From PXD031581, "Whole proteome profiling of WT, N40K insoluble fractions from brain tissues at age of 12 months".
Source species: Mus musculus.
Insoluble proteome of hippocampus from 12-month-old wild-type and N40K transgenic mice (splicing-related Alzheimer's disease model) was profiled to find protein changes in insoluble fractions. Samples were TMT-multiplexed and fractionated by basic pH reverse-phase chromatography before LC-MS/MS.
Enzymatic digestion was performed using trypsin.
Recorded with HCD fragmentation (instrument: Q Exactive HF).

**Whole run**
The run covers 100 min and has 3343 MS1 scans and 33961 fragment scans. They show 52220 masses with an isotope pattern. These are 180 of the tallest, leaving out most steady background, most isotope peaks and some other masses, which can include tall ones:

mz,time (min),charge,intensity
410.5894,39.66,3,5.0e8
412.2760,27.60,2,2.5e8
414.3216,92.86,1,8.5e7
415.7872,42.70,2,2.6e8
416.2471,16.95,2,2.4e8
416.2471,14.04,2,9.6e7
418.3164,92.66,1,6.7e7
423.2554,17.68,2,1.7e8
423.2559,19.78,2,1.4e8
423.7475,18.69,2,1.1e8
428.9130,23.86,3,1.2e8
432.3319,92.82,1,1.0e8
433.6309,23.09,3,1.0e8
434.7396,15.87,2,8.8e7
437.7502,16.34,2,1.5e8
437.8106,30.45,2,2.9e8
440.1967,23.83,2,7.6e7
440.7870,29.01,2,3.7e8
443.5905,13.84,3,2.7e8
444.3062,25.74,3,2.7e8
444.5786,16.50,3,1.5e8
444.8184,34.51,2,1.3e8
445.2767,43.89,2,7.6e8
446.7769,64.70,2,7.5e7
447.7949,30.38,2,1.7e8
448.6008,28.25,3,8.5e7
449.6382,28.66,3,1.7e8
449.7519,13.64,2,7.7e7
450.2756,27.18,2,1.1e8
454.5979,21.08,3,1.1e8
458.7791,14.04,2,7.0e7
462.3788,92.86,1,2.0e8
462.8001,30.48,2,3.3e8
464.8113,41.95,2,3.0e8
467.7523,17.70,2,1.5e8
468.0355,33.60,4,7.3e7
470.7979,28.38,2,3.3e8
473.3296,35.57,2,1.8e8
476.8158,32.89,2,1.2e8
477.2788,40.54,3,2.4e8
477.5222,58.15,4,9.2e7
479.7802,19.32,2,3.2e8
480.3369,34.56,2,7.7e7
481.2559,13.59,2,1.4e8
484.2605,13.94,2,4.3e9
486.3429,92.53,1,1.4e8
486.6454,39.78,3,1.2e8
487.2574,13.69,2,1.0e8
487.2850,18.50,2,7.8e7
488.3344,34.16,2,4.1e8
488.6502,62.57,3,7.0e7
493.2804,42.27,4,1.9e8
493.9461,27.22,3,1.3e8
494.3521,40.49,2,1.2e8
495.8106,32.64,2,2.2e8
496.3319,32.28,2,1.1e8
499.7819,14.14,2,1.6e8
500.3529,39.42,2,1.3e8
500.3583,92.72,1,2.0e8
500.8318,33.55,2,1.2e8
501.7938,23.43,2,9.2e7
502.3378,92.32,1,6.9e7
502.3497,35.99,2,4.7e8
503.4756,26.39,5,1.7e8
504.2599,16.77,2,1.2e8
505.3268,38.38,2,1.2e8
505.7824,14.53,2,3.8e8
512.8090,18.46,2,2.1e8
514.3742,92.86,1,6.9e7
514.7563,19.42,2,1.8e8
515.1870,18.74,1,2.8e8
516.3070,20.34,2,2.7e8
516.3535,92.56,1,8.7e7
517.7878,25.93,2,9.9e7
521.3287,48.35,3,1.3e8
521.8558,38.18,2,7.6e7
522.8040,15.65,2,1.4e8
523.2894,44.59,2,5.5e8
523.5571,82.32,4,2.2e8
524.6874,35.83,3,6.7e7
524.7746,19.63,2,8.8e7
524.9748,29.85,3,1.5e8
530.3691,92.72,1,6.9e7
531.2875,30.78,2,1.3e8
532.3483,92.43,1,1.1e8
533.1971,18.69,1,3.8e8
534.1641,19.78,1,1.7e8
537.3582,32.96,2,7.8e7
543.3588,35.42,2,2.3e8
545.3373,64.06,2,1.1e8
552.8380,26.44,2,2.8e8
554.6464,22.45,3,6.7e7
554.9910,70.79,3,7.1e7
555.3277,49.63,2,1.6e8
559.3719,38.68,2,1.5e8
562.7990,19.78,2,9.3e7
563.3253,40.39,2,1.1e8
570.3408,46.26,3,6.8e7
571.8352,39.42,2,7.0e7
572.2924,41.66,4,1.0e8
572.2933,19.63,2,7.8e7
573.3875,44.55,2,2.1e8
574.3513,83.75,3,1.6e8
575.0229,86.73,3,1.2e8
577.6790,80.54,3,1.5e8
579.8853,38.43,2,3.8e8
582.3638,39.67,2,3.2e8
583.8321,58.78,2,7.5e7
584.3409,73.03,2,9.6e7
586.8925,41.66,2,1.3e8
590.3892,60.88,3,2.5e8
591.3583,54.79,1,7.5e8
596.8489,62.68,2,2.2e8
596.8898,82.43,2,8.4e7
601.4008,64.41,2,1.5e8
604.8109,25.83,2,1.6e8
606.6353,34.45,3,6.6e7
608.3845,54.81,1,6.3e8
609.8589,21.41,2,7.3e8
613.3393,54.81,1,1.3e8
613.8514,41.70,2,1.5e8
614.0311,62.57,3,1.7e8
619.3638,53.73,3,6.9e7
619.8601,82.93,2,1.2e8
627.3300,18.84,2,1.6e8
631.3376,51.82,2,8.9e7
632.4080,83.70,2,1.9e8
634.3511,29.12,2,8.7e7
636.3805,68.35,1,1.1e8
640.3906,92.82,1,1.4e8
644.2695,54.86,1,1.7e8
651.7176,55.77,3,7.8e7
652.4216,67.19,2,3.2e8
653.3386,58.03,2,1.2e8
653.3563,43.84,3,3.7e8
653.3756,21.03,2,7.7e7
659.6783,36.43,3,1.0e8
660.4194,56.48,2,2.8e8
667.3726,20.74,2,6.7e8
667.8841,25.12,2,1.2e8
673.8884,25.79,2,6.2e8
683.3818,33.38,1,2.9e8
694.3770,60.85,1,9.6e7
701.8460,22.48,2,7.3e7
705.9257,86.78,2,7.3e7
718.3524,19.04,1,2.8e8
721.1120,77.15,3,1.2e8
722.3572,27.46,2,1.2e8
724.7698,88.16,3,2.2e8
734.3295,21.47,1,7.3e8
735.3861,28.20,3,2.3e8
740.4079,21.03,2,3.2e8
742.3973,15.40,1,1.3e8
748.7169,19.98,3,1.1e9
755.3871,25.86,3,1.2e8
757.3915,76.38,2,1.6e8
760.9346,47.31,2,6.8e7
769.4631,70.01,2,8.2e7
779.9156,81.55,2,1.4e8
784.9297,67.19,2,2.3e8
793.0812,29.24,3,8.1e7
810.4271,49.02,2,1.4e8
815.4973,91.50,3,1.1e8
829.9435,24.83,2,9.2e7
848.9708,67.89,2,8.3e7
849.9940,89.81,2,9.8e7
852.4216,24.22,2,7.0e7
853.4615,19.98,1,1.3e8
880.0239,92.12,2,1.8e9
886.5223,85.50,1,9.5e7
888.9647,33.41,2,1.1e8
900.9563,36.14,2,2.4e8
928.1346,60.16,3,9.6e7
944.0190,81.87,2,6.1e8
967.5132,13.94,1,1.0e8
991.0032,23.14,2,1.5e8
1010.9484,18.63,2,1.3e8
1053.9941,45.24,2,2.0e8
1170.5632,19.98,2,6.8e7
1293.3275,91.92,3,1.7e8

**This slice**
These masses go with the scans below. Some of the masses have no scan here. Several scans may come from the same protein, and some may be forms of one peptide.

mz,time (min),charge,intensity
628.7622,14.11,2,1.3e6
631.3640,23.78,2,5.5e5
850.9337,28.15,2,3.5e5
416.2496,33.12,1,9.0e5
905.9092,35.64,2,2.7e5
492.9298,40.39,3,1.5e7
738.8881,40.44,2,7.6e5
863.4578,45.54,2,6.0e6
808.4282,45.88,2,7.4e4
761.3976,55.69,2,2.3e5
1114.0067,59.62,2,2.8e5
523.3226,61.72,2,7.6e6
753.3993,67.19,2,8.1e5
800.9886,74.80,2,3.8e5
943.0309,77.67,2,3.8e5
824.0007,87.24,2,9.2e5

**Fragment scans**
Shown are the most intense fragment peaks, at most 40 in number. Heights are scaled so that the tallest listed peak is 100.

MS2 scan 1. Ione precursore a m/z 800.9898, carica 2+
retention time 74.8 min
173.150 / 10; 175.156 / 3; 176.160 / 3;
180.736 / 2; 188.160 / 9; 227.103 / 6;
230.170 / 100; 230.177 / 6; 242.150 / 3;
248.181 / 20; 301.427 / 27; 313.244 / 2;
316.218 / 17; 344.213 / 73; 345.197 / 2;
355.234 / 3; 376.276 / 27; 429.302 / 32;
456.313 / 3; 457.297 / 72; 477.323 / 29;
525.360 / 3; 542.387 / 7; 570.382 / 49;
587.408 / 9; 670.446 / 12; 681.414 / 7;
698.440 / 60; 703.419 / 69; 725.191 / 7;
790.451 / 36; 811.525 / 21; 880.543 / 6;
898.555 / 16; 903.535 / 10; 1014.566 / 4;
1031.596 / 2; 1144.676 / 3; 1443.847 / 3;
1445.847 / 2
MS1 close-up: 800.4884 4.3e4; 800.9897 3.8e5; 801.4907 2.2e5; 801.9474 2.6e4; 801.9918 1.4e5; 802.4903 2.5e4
Suggested sequence: [TMT6plex]-NLLQLSPETK[TMT6plex]
Certainty: high
Source protein: Ubiquitin conjugation factor E4 A (Ube4a, E9Q735)
Marked peaks:
173.150 / 10 (unassigned); 175.156 / 3 (unassigned); 176.160 / 3 (unassigned);
180.736 / 2 (unassigned); 188.160 / 9 (unassigned); 227.103 / 6 (internal-PE);
230.170 / 100 (cleaved tag); 230.177 / 6 (unassigned); 242.150 / 3 (internal-LQ);
248.181 / 20 (unassigned); 301.427 / 27 (unassigned); 313.244 / 2 (unassigned);
316.218 / 17 (a1); 344.213 / 73 (b1); 345.197 / 2 (unassigned);
355.234 / 3 (internal-LLQ); 376.276 / 27 (y1); 429.302 / 32 (a2);
456.313 / 3 (unassigned); 457.297 / 72 (b2); 477.323 / 29 (y2);
525.360 / 3 (unassigned); 542.387 / 7 (a3); 570.382 / 49 (b3);
587.408 / 9 (unassigned); 670.446 / 12 (a4); 681.414 / 7 (b4-NH3);
698.440 / 60 (b4); 703.419 / 69 (y4); 725.191 / 7 (unassigned);
790.451 / 36 (y5); 811.525 / 21 (b5); 880.543 / 6 (b6-H2O);
898.555 / 16 (b6); 903.535 / 10 (y6); 1014.566 / 4 (y7-NH3);
1031.596 / 2 (y7); 1144.676 / 3 (y8); 1443.847 / 3 (unassigned);
1445.847 / 2 (unassigned)

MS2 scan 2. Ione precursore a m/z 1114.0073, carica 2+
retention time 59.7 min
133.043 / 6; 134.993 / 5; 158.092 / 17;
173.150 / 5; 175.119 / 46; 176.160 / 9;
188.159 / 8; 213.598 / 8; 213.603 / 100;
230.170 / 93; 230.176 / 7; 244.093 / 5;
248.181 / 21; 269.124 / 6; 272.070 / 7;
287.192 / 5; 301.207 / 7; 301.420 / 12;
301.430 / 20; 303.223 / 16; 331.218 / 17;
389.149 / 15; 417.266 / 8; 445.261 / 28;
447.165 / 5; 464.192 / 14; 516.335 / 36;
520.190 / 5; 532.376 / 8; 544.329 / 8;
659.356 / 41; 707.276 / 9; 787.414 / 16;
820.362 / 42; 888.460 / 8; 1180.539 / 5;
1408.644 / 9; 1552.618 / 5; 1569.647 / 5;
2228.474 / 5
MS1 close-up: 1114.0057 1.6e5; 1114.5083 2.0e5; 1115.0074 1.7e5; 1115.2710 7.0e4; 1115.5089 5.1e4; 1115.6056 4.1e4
Suggested sequence: [TMT6plex]-TNVDQTMC[Carbamidomethyl]LDINEC[Carbamidomethyl]ER
Certainty: high
Source protein: Fibrillin-1 (Fbn1, Q61554)
Marked peaks:
133.043 / 6 (Imm-C(cam)); 134.993 / 5 (unassigned); 158.092 / 17 (y1-NH3);
173.150 / 5 (unassigned); 175.119 / 46 (y1); 176.160 / 9 (unassigned);
188.159 / 8 (unassigned); 213.598 / 8 (unassigned); 213.603 / 100 (unassigned);
230.170 / 93 (cleaved tag); 230.176 / 7 (unassigned); 244.093 / 5 (internal-DQ);
248.181 / 21 (unassigned); 269.124 / 6 (unassigned); 272.070 / 7 (unassigned);
287.192 / 5 (unassigned); 301.207 / 7 (unassigned); 301.420 / 12 (unassigned);
301.430 / 20 (unassigned); 303.223 / 16 (a1); 331.218 / 17 (b1);
389.149 / 15 (internal-C[Carbamidomethyl]LD); 417.266 / 8 (a2); 445.261 / 28 (b2);
447.165 / 5 (y3-NH3); 464.192 / 14 (y3); 516.335 / 36 (a3);
520.190 / 5 (internal-MC[Carbamidomethyl]LD); 532.376 / 8 (unassigned); 544.329 / 8 (b3);
659.356 / 41 (b4); 707.276 / 9 (y5); 787.414 / 16 (b5);
820.362 / 42 (y6); 888.460 / 8 (b6); 1180.539 / 5 (unassigned);
1408.644 / 9 (unassigned); 1552.618 / 5 (unassigned); 1569.647 / 5 (unassigned);
2228.474 / 5 (unassigned)

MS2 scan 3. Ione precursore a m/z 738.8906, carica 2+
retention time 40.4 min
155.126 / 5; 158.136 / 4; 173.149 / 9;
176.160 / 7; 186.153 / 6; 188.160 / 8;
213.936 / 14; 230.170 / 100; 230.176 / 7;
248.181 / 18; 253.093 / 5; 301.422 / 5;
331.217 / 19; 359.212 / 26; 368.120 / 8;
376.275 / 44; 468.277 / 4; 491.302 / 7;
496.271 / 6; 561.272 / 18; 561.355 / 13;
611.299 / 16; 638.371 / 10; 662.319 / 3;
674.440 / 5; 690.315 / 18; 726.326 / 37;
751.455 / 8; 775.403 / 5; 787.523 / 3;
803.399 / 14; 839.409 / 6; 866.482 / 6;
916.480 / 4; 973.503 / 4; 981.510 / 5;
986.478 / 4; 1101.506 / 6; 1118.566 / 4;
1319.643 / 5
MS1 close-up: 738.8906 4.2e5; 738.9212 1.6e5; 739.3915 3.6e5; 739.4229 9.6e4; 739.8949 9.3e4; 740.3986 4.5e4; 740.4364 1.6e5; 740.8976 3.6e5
Suggested sequence: [TMT6plex]-EHDDIFDK[TMT6plex]
Certainty: high
Source protein: Dynamin-like GTPase OPA1, mitochondrial (Opa1, P58281)
Marked peaks:
155.126 / 5 (unassigned); 158.136 / 4 (unassigned); 173.149 / 9 (unassigned);
176.160 / 7 (unassigned); 186.153 / 6 (unassigned); 188.160 / 8 (unassigned);
213.936 / 14 (unassigned); 230.170 / 100 (cleaved tag); 230.176 / 7 (unassigned);
248.181 / 18 (unassigned); 253.093 / 5 (internal-HD); 301.422 / 5 (unassigned);
331.217 / 19 (a1); 359.212 / 26 (b1); 368.120 / 8 (internal-HDD);
376.275 / 44 (y1); 468.277 / 4 (a2); 491.302 / 7 (y2);
496.271 / 6 (b2); 561.272 / 18 (unassigned); 561.355 / 13 (unassigned);
611.299 / 16 (b3); 638.371 / 10 (y3); 662.319 / 3 (unassigned);
674.440 / 5 (unassigned); 690.315 / 18 (unassigned); 726.326 / 37 (b4);
751.455 / 8 (y4); 775.403 / 5 (unassigned); 787.523 / 3 (unassigned);
803.399 / 14 (unassigned); 839.409 / 6 (b5); 866.482 / 6 (y5);
916.480 / 4 (unassigned); 973.503 / 4 (unassigned); 981.510 / 5 (y6);
986.478 / 4 (b6); 1101.506 / 6 (b7); 1118.566 / 4 (y7);
1319.643 / 5 (unassigned)

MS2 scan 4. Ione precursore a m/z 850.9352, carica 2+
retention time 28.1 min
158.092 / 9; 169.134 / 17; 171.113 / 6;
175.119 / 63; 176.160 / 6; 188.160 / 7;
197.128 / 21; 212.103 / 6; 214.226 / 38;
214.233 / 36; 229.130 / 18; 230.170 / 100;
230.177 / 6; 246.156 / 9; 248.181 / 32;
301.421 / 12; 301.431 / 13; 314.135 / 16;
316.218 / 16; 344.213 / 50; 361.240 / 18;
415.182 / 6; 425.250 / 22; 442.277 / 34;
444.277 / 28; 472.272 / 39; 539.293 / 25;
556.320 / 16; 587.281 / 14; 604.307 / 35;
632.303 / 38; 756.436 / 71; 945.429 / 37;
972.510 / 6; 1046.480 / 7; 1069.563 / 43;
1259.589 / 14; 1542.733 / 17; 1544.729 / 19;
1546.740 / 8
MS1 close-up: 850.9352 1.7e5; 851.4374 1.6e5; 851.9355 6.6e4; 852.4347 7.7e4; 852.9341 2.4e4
Suggested sequence: [TMT6plex]-NQC[Carbamidomethyl]PTDTVNPVAR
Certainty: high
Source protein: Growth factor receptor-bound protein 10 (Grb10, Q60760)
Marked peaks:
158.092 / 9 (y1-NH3); 169.134 / 17 (internal-PV-CO); 171.113 / 6 (internal-VA);
175.119 / 63 (y1); 176.160 / 6 (unassigned); 188.160 / 7 (unassigned);
197.128 / 21 (internal-PV); 212.103 / 6 (internal-NP); 214.226 / 38 (unassigned);
214.233 / 36 (unassigned); 229.130 / 18 (y2-NH3); 230.170 / 100 (cleaved tag);
230.177 / 6 (unassigned); 246.156 / 9 (y2); 248.181 / 32 (unassigned);
301.421 / 12 (unassigned); 301.431 / 13 (unassigned); 314.135 / 16 (internal-PTD);
316.218 / 16 (a1); 344.213 / 50 (b1); 361.240 / 18 (unassigned);
415.182 / 6 (internal-PTDT); 425.250 / 22 (y4-NH3); 442.277 / 34 (y4);
444.277 / 28 (a2); 472.272 / 39 (b2); 539.293 / 25 (y5-NH3);
556.320 / 16 (y5); 587.281 / 14 (unassigned); 604.307 / 35 (a3);
632.303 / 38 (b3); 756.436 / 71 (y7); 945.429 / 37 (b6);
972.510 / 6 (y9); 1046.480 / 7 (b7); 1069.563 / 43 (y10);
1259.589 / 14 (b9); 1542.733 / 17 (unassigned); 1544.729 / 19 (unassigned);
1546.740 / 8 (unassigned)

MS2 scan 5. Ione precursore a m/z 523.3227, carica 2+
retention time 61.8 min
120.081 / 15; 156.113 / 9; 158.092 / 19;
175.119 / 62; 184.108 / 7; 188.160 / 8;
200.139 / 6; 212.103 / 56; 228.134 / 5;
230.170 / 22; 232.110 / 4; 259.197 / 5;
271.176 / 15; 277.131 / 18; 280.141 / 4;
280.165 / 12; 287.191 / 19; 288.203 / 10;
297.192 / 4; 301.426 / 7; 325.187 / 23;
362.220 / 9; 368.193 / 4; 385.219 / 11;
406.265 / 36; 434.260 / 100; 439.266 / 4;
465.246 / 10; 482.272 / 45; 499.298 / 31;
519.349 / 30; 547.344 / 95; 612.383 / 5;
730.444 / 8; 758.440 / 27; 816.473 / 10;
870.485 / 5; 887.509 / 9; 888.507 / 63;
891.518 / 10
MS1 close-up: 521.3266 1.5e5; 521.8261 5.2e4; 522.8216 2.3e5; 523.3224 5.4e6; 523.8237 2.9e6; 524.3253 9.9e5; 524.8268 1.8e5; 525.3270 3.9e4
Suggested sequence: [TMT6plex]-GFIPNIR
Certainty: high
Source protein: Fibrillin-1 (Fbn1, Q61554) (or a close relative)
Marked peaks:
120.081 / 15 (Imm-F); 156.113 / 9 (unassigned); 158.092 / 19 (y1-NH3);
175.119 / 62 (y1); 184.108 / 7 (internal-PN-CO); 188.160 / 8 (unassigned);
200.139 / 6 (internal-NI-CO); 212.103 / 56 (internal-PN); 228.134 / 5 (internal-NI);
230.170 / 22 (cleaved tag); 232.110 / 4 (unassigned); 259.197 / 5 (a1);
271.176 / 15 (y2-NH3); 277.131 / 18 (unassigned); 280.141 / 4 (unassigned);
280.165 / 12 (unassigned); 287.191 / 19 (b1); 288.203 / 10 (y2);
297.192 / 4 (unassigned); 301.426 / 7 (unassigned); 325.187 / 23 (internal-IPN);
362.220 / 9 (unassigned); 368.193 / 4 (unassigned); 385.219 / 11 (y3-NH3);
406.265 / 36 (a2); 434.260 / 100 (b2); 439.266 / 4 (unassigned);
465.246 / 10 (unassigned); 482.272 / 45 (y4-NH3); 499.298 / 31 (y4);
519.349 / 30 (a3); 547.344 / 95 (b3); 612.383 / 5 (y5);
730.444 / 8 (a5); 758.440 / 27 (b5); 816.473 / 10 (unassigned);
870.485 / 5 (unassigned); 887.509 / 9 (unassigned); 888.507 / 63 (unassigned);
891.518 / 10 (unassigned)

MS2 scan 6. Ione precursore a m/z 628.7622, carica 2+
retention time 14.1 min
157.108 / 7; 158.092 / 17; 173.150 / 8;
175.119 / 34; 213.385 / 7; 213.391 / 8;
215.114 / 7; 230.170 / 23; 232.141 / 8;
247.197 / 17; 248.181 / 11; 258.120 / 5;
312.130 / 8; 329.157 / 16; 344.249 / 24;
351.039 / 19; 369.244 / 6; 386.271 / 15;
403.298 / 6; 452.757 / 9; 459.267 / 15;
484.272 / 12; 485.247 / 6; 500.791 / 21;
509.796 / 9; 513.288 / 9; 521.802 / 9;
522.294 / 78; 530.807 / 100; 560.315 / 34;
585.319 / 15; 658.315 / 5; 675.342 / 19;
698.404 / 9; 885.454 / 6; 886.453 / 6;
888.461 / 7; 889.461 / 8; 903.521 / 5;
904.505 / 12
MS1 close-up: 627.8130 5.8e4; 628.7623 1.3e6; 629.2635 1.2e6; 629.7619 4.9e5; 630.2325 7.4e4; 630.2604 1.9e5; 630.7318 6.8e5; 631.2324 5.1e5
Suggested sequence: none found

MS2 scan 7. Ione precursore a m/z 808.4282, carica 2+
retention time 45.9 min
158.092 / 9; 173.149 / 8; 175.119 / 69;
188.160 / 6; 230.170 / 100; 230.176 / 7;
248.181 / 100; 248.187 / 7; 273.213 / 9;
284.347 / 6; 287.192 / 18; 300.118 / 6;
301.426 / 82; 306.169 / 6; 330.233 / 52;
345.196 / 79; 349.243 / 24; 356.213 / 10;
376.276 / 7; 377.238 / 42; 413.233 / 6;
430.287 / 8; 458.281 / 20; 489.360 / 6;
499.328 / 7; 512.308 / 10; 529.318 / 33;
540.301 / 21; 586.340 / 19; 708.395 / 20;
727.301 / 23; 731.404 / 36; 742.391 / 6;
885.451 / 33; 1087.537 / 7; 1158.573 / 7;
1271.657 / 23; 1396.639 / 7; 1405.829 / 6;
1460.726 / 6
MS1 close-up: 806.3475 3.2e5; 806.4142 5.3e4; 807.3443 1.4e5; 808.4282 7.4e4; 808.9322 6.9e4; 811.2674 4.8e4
Suggested sequence: [TMT6plex]-DLAGPSDITVQDR
Certainty: high
Source protein: Centrosome-associated protein ALMS1 (Alms1, Q8K4E0)
Marked peaks:
158.092 / 9 (y1-NH3); 173.149 / 8 (unassigned); 175.119 / 69 (y1);
188.160 / 6 (unassigned); 230.170 / 100 (cleaved tag); 230.176 / 7 (unassigned);
248.181 / 100 (unassigned); 248.187 / 7 (unassigned); 273.213 / 9 (unassigned);
284.347 / 6 (unassigned); 287.192 / 18 (unassigned); 300.118 / 6 (internal-PSD);
301.426 / 82 (unassigned); 306.169 / 6 (unassigned); 330.233 / 52 (unassigned);
345.196 / 79 (b1); 349.243 / 24 (unassigned); 356.213 / 10 (unassigned);
376.276 / 7 (unassigned); 377.238 / 42 (unassigned); 413.233 / 6 (unassigned);
430.287 / 8 (a2); 458.281 / 20 (b2); 489.360 / 6 (unassigned);
499.328 / 7 (unassigned); 512.308 / 10 (unassigned); 529.318 / 33 (b3);
540.301 / 21 (unassigned); 586.340 / 19 (b4); 708.395 / 20 (unassigned);
727.301 / 23 (unassigned); 731.404 / 36 (y6); 742.391 / 6 (unassigned);
885.451 / 33 (b7); 1087.537 / 7 (y10); 1158.573 / 7 (y11);
1271.657 / 23 (y12); 1396.639 / 7 (unassigned); 1405.829 / 6 (unassigned);
1460.726 / 6 (unassigned)

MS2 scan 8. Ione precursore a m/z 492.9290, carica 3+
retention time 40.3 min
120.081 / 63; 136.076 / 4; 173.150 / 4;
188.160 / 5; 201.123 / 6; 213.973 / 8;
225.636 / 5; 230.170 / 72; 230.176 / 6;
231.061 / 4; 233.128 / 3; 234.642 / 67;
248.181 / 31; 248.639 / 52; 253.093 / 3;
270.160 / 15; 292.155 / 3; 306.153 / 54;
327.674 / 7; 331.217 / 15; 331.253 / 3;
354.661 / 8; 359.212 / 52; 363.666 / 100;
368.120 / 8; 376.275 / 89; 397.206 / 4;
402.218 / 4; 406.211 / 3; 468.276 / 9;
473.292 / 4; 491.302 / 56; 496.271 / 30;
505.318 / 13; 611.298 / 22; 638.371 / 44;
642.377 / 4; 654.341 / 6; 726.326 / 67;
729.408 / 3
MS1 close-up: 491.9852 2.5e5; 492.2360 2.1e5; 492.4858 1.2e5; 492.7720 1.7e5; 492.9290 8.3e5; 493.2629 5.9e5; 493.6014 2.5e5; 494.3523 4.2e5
The same neutral mass as scan 3, in a different charge state and at about the same time. Shared peaks include that scan's b1, b2, b3, b4, y1, y2 and y3.
Suggested sequence: [TMT6plex]-EHDDIFDK[TMT6plex]
Certainty: high
Source protein: Dynamin-like GTPase OPA1, mitochondrial (Opa1, P58281)
Marked peaks:
120.081 / 63 (Imm-F); 136.076 / 4 (unassigned); 173.150 / 4 (unassigned);
188.160 / 5 (unassigned); 201.123 / 6 (unassigned); 213.973 / 8 (unassigned);
225.636 / 5 (unassigned); 230.170 / 72 (cleaved tag); 230.176 / 6 (unassigned);
231.061 / 4 (internal-DD); 233.128 / 3 (unassigned); 234.642 / 67 (unassigned);
248.181 / 31 (unassigned); 248.639 / 52 (b2 2+); 253.093 / 3 (internal-HD);
270.160 / 15 (unassigned); 292.155 / 3 (unassigned); 306.153 / 54 (b3 2+);
327.674 / 7 (unassigned); 331.217 / 15 (a1); 331.253 / 3 (unassigned);
354.661 / 8 (b4-H2O 2+); 359.212 / 52 (b1); 363.666 / 100 (b4 2+);
368.120 / 8 (internal-HDD); 376.275 / 89 (y1); 397.206 / 4 (unassigned);
402.218 / 4 (unassigned); 406.211 / 3 (unassigned); 468.276 / 9 (a2);
473.292 / 4 (y2-H2O); 491.302 / 56 (y2); 496.271 / 30 (b2);
505.318 / 13 (unassigned); 611.298 / 22 (b3); 638.371 / 44 (y3);
642.377 / 4 (unassigned); 654.341 / 6 (unassigned); 726.326 / 67 (b4);
729.408 / 3 (unassigned)

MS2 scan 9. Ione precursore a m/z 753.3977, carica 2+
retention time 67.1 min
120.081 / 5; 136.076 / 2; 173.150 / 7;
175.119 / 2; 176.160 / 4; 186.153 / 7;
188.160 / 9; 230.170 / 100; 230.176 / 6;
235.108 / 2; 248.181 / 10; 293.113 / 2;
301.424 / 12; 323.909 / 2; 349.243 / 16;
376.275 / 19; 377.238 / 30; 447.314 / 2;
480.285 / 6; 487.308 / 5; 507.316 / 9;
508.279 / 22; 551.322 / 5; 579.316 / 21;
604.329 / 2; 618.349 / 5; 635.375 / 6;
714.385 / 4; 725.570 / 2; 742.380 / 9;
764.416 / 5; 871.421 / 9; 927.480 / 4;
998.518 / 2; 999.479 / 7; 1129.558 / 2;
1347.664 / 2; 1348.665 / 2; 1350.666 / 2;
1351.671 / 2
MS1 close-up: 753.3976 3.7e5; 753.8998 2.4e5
Suggested sequence: [TMT6plex]-FMAYEQMK[TMT6plex]
Certainty: high
Source protein: Mitochondrial adenyl nucleotide antiporter SLC25A25 (Slc25a25, A2ASZ8)
Marked peaks:
120.081 / 5 (Imm-F); 136.076 / 2 (Imm-Y); 173.150 / 7 (unassigned);
175.119 / 2 (unassigned); 176.160 / 4 (unassigned); 186.153 / 7 (unassigned);
188.160 / 9 (unassigned); 230.170 / 100 (cleaved tag); 230.176 / 6 (unassigned);
235.108 / 2 (internal-AY); 248.181 / 10 (unassigned); 293.113 / 2 (internal-YE);
301.424 / 12 (unassigned); 323.909 / 2 (unassigned); 349.243 / 16 (a1);
376.275 / 19 (y1); 377.238 / 30 (b1); 447.314 / 2 (unassigned);
480.285 / 6 (a2); 487.308 / 5 (unassigned); 507.316 / 9 (y2);
508.279 / 22 (b2); 551.322 / 5 (a3); 579.316 / 21 (b3);
604.329 / 2 (unassigned); 618.349 / 5 (y3-NH3); 635.375 / 6 (y3);
714.385 / 4 (a4); 725.570 / 2 (unassigned); 742.380 / 9 (b4);
764.416 / 5 (y4); 871.421 / 9 (b5); 927.480 / 4 (y5);
998.518 / 2 (y6); 999.479 / 7 (b6); 1129.558 / 2 (y7);
1347.664 / 2 (unassigned); 1348.665 / 2 (unassigned); 1350.666 / 2 (unassigned);
1351.671 / 2 (unassigned)

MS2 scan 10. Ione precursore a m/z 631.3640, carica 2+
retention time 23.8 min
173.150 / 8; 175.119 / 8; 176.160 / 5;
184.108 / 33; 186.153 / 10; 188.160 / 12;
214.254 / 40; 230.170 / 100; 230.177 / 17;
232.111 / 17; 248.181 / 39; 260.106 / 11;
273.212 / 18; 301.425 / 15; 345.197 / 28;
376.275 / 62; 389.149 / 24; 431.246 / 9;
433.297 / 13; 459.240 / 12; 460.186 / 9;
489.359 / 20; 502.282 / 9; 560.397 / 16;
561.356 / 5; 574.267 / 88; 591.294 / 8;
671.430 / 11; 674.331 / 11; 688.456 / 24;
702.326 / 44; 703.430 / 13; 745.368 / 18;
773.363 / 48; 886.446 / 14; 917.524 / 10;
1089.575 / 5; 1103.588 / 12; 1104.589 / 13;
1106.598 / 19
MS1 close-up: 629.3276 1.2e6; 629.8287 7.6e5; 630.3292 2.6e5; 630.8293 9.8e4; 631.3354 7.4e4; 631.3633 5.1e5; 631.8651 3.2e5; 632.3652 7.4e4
Suggested sequence: [TMT6plex]-DNDQAIK[TMT6plex]
Certainty: high
Source protein: Centrosomal protein of 112 kDa (Cep112, Q5PR68)
Marked peaks:
173.150 / 8 (unassigned); 175.119 / 8 (unassigned); 176.160 / 5 (unassigned);
184.108 / 33 (unassigned); 186.153 / 10 (unassigned); 188.160 / 12 (unassigned);
214.254 / 40 (unassigned); 230.170 / 100 (cleaved tag); 230.177 / 17 (unassigned);
232.111 / 17 (unassigned); 248.181 / 39 (unassigned); 260.106 / 11 (unassigned);
273.212 / 18 (unassigned); 301.425 / 15 (unassigned); 345.197 / 28 (b1);
376.275 / 62 (y1); 389.149 / 24 (unassigned); 431.246 / 9 (a2);
433.297 / 13 (unassigned); 459.240 / 12 (b2); 460.186 / 9 (unassigned);
489.359 / 20 (y2); 502.282 / 9 (unassigned); 560.397 / 16 (y3);
561.356 / 5 (unassigned); 574.267 / 88 (b3); 591.294 / 8 (unassigned);
671.430 / 11 (y4-NH3); 674.331 / 11 (a4); 688.456 / 24 (y4);
702.326 / 44 (b4); 703.430 / 13 (unassigned); 745.368 / 18 (a5);
773.363 / 48 (b5); 886.446 / 14 (b6); 917.524 / 10 (y6);
1089.575 / 5 (unassigned); 1103.588 / 12 (unassigned); 1104.589 / 13 (unassigned);
1106.598 / 19 (unassigned)

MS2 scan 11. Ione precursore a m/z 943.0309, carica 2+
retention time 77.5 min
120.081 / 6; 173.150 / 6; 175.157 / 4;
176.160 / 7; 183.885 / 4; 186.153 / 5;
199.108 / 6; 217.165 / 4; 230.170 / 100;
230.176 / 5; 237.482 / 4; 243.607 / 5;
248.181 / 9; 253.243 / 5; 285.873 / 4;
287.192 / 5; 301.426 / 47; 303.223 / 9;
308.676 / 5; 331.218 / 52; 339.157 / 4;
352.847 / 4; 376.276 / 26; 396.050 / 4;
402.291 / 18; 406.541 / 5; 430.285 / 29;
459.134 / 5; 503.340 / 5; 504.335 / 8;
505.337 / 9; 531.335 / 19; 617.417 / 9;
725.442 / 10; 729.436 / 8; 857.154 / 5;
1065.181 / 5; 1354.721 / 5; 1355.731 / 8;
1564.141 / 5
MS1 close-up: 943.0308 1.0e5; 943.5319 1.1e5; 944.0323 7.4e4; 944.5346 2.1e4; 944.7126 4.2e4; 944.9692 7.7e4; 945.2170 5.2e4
Suggested sequence: [TMT6plex]-TVTPTMSSSFLQK[TMT6plex]
Certainty: high
Source protein: Centrosome-associated protein ALMS1 (Alms1, Q8K4E0)
Marked peaks:
120.081 / 6 (Imm-F); 173.150 / 6 (unassigned); 175.157 / 4 (unassigned);
176.160 / 7 (unassigned); 183.885 / 4 (unassigned); 186.153 / 5 (unassigned);
199.108 / 6 (internal-TP); 217.165 / 4 (unassigned); 230.170 / 100 (cleaved tag);
230.176 / 5 (unassigned); 237.482 / 4 (unassigned); 243.607 / 5 (unassigned);
248.181 / 9 (unassigned); 253.243 / 5 (unassigned); 285.873 / 4 (unassigned);
287.192 / 5 (unassigned); 301.426 / 47 (unassigned); 303.223 / 9 (a1);
308.676 / 5 (unassigned); 331.218 / 52 (b1); 339.157 / 4 (unassigned);
352.847 / 4 (unassigned); 376.276 / 26 (y1); 396.050 / 4 (unassigned);
402.291 / 18 (a2); 406.541 / 5 (unassigned); 430.285 / 29 (b2);
459.134 / 5 (unassigned); 503.340 / 5 (a3); 504.335 / 8 (y2);
505.337 / 9 (unassigned); 531.335 / 19 (b3); 617.417 / 9 (y3);
725.442 / 10 (unassigned); 729.436 / 8 (b5); 857.154 / 5 (unassigned);
1065.181 / 5 (unassigned); 1354.721 / 5 (y10); 1355.731 / 8 (y10 isotope);
1564.141 / 5 (unassigned)

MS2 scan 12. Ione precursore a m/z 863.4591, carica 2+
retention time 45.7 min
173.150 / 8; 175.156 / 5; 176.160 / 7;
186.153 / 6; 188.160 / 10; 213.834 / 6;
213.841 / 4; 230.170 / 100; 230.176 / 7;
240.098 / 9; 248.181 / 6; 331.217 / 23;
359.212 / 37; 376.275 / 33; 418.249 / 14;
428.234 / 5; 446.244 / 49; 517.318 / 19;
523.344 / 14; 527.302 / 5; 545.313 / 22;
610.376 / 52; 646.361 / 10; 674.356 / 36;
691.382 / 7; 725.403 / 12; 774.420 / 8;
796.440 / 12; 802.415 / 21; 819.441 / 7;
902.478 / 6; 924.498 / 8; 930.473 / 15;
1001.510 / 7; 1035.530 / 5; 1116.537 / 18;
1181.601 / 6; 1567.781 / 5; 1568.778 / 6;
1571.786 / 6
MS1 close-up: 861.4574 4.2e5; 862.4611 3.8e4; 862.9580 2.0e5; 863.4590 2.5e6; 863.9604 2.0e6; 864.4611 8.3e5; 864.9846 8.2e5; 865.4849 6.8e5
Suggested sequence: [TMT6plex]-ESVEQQADSFK[TMT6plex]
Certainty: high
Source protein: Dynamin-like GTPase OPA1, mitochondrial (Opa1, P58281)
Marked peaks:
173.150 / 8 (unassigned); 175.156 / 5 (unassigned); 176.160 / 7 (unassigned);
186.153 / 6 (unassigned); 188.160 / 10 (unassigned); 213.834 / 6 (unassigned);
213.841 / 4 (unassigned); 230.170 / 100 (cleaved tag); 230.176 / 7 (unassigned);
240.098 / 9 (unassigned); 248.181 / 6 (unassigned); 331.217 / 23 (a1);
359.212 / 37 (b1); 376.275 / 33 (y1); 418.249 / 14 (a2);
428.234 / 5 (b2-H2O); 446.244 / 49 (b2); 517.318 / 19 (a3);
523.344 / 14 (y2); 527.302 / 5 (b3-H2O); 545.313 / 22 (b3);
610.376 / 52 (y3); 646.361 / 10 (a4); 674.356 / 36 (b4);
691.382 / 7 (unassigned); 725.403 / 12 (y4); 774.420 / 8 (a5);
796.440 / 12 (y5); 802.415 / 21 (b5); 819.441 / 7 (unassigned);
902.478 / 6 (a6); 924.498 / 8 (y6); 930.473 / 15 (b6);
1001.510 / 7 (b7); 1035.530 / 5 (y7-NH3); 1116.537 / 18 (b8);
1181.601 / 6 (y8); 1567.781 / 5 (unassigned); 1568.778 / 6 (unassigned);
1571.786 / 6 (unassigned)

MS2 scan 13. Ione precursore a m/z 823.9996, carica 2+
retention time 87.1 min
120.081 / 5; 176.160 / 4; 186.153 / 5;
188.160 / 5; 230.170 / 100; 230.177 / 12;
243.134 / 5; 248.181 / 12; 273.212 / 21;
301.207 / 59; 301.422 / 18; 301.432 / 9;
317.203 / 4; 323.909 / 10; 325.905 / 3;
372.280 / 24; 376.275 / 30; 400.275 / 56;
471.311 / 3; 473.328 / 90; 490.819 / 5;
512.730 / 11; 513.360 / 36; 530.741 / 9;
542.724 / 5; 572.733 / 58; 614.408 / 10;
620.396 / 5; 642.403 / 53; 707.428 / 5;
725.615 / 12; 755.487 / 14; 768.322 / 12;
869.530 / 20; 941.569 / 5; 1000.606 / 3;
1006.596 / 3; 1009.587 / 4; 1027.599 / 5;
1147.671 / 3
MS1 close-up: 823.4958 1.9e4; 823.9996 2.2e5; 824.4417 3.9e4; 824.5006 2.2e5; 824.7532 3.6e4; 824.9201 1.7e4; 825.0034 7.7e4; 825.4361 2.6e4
Suggested sequence: [TMT6plex]-AVLELNASFPK[TMT6plex]
Certainty: high
Source protein: F-box/LRR-repeat protein 4 (Fbxl4, Q8BH70)
Marked peaks:
120.081 / 5 (Imm-F); 176.160 / 4 (unassigned); 186.153 / 5 (unassigned);
188.160 / 5 (unassigned); 230.170 / 100 (cleaved tag); 230.177 / 12 (unassigned);
243.134 / 5 (internal-LE); 248.181 / 12 (unassigned); 273.212 / 21 (a1);
301.207 / 59 (b1); 301.422 / 18 (unassigned); 301.432 / 9 (unassigned);
317.203 / 4 (unassigned); 323.909 / 10 (unassigned); 325.905 / 3 (unassigned);
372.280 / 24 (a2); 376.275 / 30 (y1); 400.275 / 56 (b2);
471.311 / 3 (unassigned); 473.328 / 90 (y2); 490.819 / 5 (unassigned);
512.730 / 11 (unassigned); 513.360 / 36 (b3); 530.741 / 9 (unassigned);
542.724 / 5 (unassigned); 572.733 / 58 (unassigned); 614.408 / 10 (a4);
620.396 / 5 (y3); 642.403 / 53 (b4); 707.428 / 5 (y4);
725.615 / 12 (unassigned); 755.487 / 14 (b5); 768.322 / 12 (unassigned);
869.530 / 20 (b6); 941.569 / 5 (unassigned); 1000.606 / 3 (unassigned);
1006.596 / 3 (unassigned); 1009.587 / 4 (b8-H2O); 1027.599 / 5 (b8);
1147.671 / 3 (unassigned)

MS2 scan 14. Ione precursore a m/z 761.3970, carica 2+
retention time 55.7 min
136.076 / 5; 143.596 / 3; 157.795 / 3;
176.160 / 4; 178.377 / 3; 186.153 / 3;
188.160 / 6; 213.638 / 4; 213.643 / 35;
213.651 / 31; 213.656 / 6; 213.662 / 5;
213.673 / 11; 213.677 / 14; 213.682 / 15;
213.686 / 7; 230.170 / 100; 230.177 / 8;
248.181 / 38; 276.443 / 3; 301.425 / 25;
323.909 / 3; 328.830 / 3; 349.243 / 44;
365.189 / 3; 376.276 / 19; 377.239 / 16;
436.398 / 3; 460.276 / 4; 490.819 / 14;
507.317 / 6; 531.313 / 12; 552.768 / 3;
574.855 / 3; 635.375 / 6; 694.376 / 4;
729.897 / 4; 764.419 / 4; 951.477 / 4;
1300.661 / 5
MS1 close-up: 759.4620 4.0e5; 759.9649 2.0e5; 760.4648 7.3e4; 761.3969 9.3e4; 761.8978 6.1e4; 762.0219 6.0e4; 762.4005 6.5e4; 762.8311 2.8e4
Relative to scan 9, this peptide measures about 16.00 Da heavier. Recurring here: that scan's b1, y1, y2, y3 and y4.
Suggested sequence: [TMT6plex]-FM[Oxidation]AYEQMK[TMT6plex]
Certainty: high
Source protein: Mitochondrial adenyl nucleotide antiporter SLC25A25 (Slc25a25, A2ASZ8)
Marked peaks:
136.076 / 5 (Imm-Y); 143.596 / 3 (unassigned); 157.795 / 3 (unassigned);
176.160 / 4 (unassigned); 178.377 / 3 (unassigned); 186.153 / 3 (unassigned);
188.160 / 6 (unassigned); 213.638 / 4 (unassigned); 213.643 / 35 (unassigned);
213.651 / 31 (unassigned); 213.656 / 6 (unassigned); 213.662 / 5 (unassigned);
213.673 / 11 (unassigned); 213.677 / 14 (unassigned); 213.682 / 15 (unassigned);
213.686 / 7 (unassigned); 230.170 / 100 (cleaved tag); 230.177 / 8 (unassigned);
248.181 / 38 (unassigned); 276.443 / 3 (unassigned); 301.425 / 25 (unassigned);
323.909 / 3 (unassigned); 328.830 / 3 (unassigned); 349.243 / 44 (a1);
365.189 / 3 (unassigned); 376.276 / 19 (y1); 377.239 / 16 (b1);
436.398 / 3 (unassigned); 460.276 / 4 (b2-CH4SO); 490.819 / 14 (unassigned);
507.317 / 6 (y2); 531.313 / 12 (b3-CH4SO); 552.768 / 3 (unassigned);
574.855 / 3 (unassigned); 635.375 / 6 (y3); 694.376 / 4 (b4-CH4SO);
729.897 / 4 (unassigned); 764.419 / 4 (y4); 951.477 / 4 (b6-CH4SO);
1300.661 / 5 (unassigned)

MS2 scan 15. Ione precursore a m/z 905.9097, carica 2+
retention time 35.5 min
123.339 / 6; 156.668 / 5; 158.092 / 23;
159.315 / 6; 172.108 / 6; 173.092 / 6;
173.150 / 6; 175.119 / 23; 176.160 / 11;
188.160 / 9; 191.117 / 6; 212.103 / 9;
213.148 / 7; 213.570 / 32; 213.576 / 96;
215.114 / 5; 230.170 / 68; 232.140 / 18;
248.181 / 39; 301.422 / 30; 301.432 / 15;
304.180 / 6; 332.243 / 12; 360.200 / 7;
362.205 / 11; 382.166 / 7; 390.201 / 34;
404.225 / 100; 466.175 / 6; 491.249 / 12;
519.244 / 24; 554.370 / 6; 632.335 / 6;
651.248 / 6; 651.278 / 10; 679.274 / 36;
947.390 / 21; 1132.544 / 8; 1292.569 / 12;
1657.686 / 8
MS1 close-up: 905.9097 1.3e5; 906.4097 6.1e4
Suggested sequence: [TMT6plex]-C[Carbamidomethyl]EC[Carbamidomethyl]PNGMTLDATGR
Certainty: high
Source protein: Fibrillin-1 (Fbn1, Q61554)
Marked peaks:
123.339 / 6 (unassigned); 156.668 / 5 (unassigned); 158.092 / 23 (y1-NH3);
159.315 / 6 (unassigned); 172.108 / 6 (unassigned); 173.092 / 6 (internal-AT);
173.150 / 6 (unassigned); 175.119 / 23 (y1); 176.160 / 11 (unassigned);
188.160 / 9 (unassigned); 191.117 / 6 (unassigned); 212.103 / 9 (internal-PN);
213.148 / 7 (unassigned); 213.570 / 32 (unassigned); 213.576 / 96 (unassigned);
215.114 / 5 (y2-NH3); 230.170 / 68 (cleaved tag); 232.140 / 18 (y2);
248.181 / 39 (unassigned); 301.422 / 30 (unassigned); 301.432 / 15 (unassigned);
304.180 / 6 (unassigned); 332.243 / 12 (unassigned); 360.200 / 7 (unassigned);
362.205 / 11 (a1); 382.166 / 7 (unassigned); 390.201 / 34 (b1);
404.225 / 100 (y4); 466.175 / 6 (unassigned); 491.249 / 12 (a2);
519.244 / 24 (b2); 554.370 / 6 (unassigned); 632.335 / 6 (y6);
651.248 / 6 (unassigned); 651.278 / 10 (a3); 679.274 / 36 (b3);
947.390 / 21 (b6); 1132.544 / 8 (y11); 1292.569 / 12 (b9);
1657.686 / 8 (unassigned)

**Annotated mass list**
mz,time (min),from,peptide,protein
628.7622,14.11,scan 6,unknown,-
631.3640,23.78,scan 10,[TMT6plex]-DNDQAIK[TMT6plex],Cep112
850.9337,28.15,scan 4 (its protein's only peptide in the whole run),[TMT6plex]-NQC[Carbamidomethyl]PTDTVNPVAR,Grb10 (rests on one peptide)
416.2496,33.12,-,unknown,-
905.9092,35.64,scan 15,[TMT6plex]-C[Carbamidomethyl]EC[Carbamidomethyl]PNGMTLDATGR,Fbn1
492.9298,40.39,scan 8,[TMT6plex]-EHDDIFDK[TMT6plex],Opa1
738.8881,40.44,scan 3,[TMT6plex]-EHDDIFDK[TMT6plex],Opa1
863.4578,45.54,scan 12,[TMT6plex]-ESVEQQADSFK[TMT6plex],Opa1
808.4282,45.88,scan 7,[TMT6plex]-DLAGPSDITVQDR,Alms1
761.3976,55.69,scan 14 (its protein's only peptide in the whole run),[TMT6plex]-FM[Oxidation]AYEQMK[TMT6plex],Slc25a25 (rests on one peptide)
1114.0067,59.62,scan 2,[TMT6plex]-TNVDQTMC[Carbamidomethyl]LDINEC[Carbamidomethyl]ER,Fbn1
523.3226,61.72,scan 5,[TMT6plex]-GFIPNIR,Fbn1 (or a close relative)
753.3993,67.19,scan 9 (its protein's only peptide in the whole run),[TMT6plex]-FMAYEQMK[TMT6plex],Slc25a25 (rests on one peptide)
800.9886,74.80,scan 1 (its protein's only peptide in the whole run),[TMT6plex]-NLLQLSPETK[TMT6plex],Ube4a (rests on one peptide)
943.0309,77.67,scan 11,[TMT6plex]-TVTPTMSSSFLQK[TMT6plex],Alms1
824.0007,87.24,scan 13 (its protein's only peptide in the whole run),[TMT6plex]-AVLELNASFPK[TMT6plex],Fbxl4 (rests on one peptide)

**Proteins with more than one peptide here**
- Scans 2, 5 and 15: 3 peptides of Fibrillin-1 (Fbn1, Q61554). These scans cover residues 234-240, 937-950 and 1884-1899 of its 2873 residues. 1 of the peptides could also come from a close relative.
- Scans 3, 8 and 12: 2 peptides of Dynamin-like GTPase OPA1, mitochondrial (Opa1, P58281). These scans cover residues 558-568 and 692-699 of its 960 residues.
- Scans 7 and 11: 2 peptides of Centrosome-associated protein ALMS1 (Alms1, Q8K4E0). These scans cover residues 758-770 and 2526-2538 of its 3251 residues.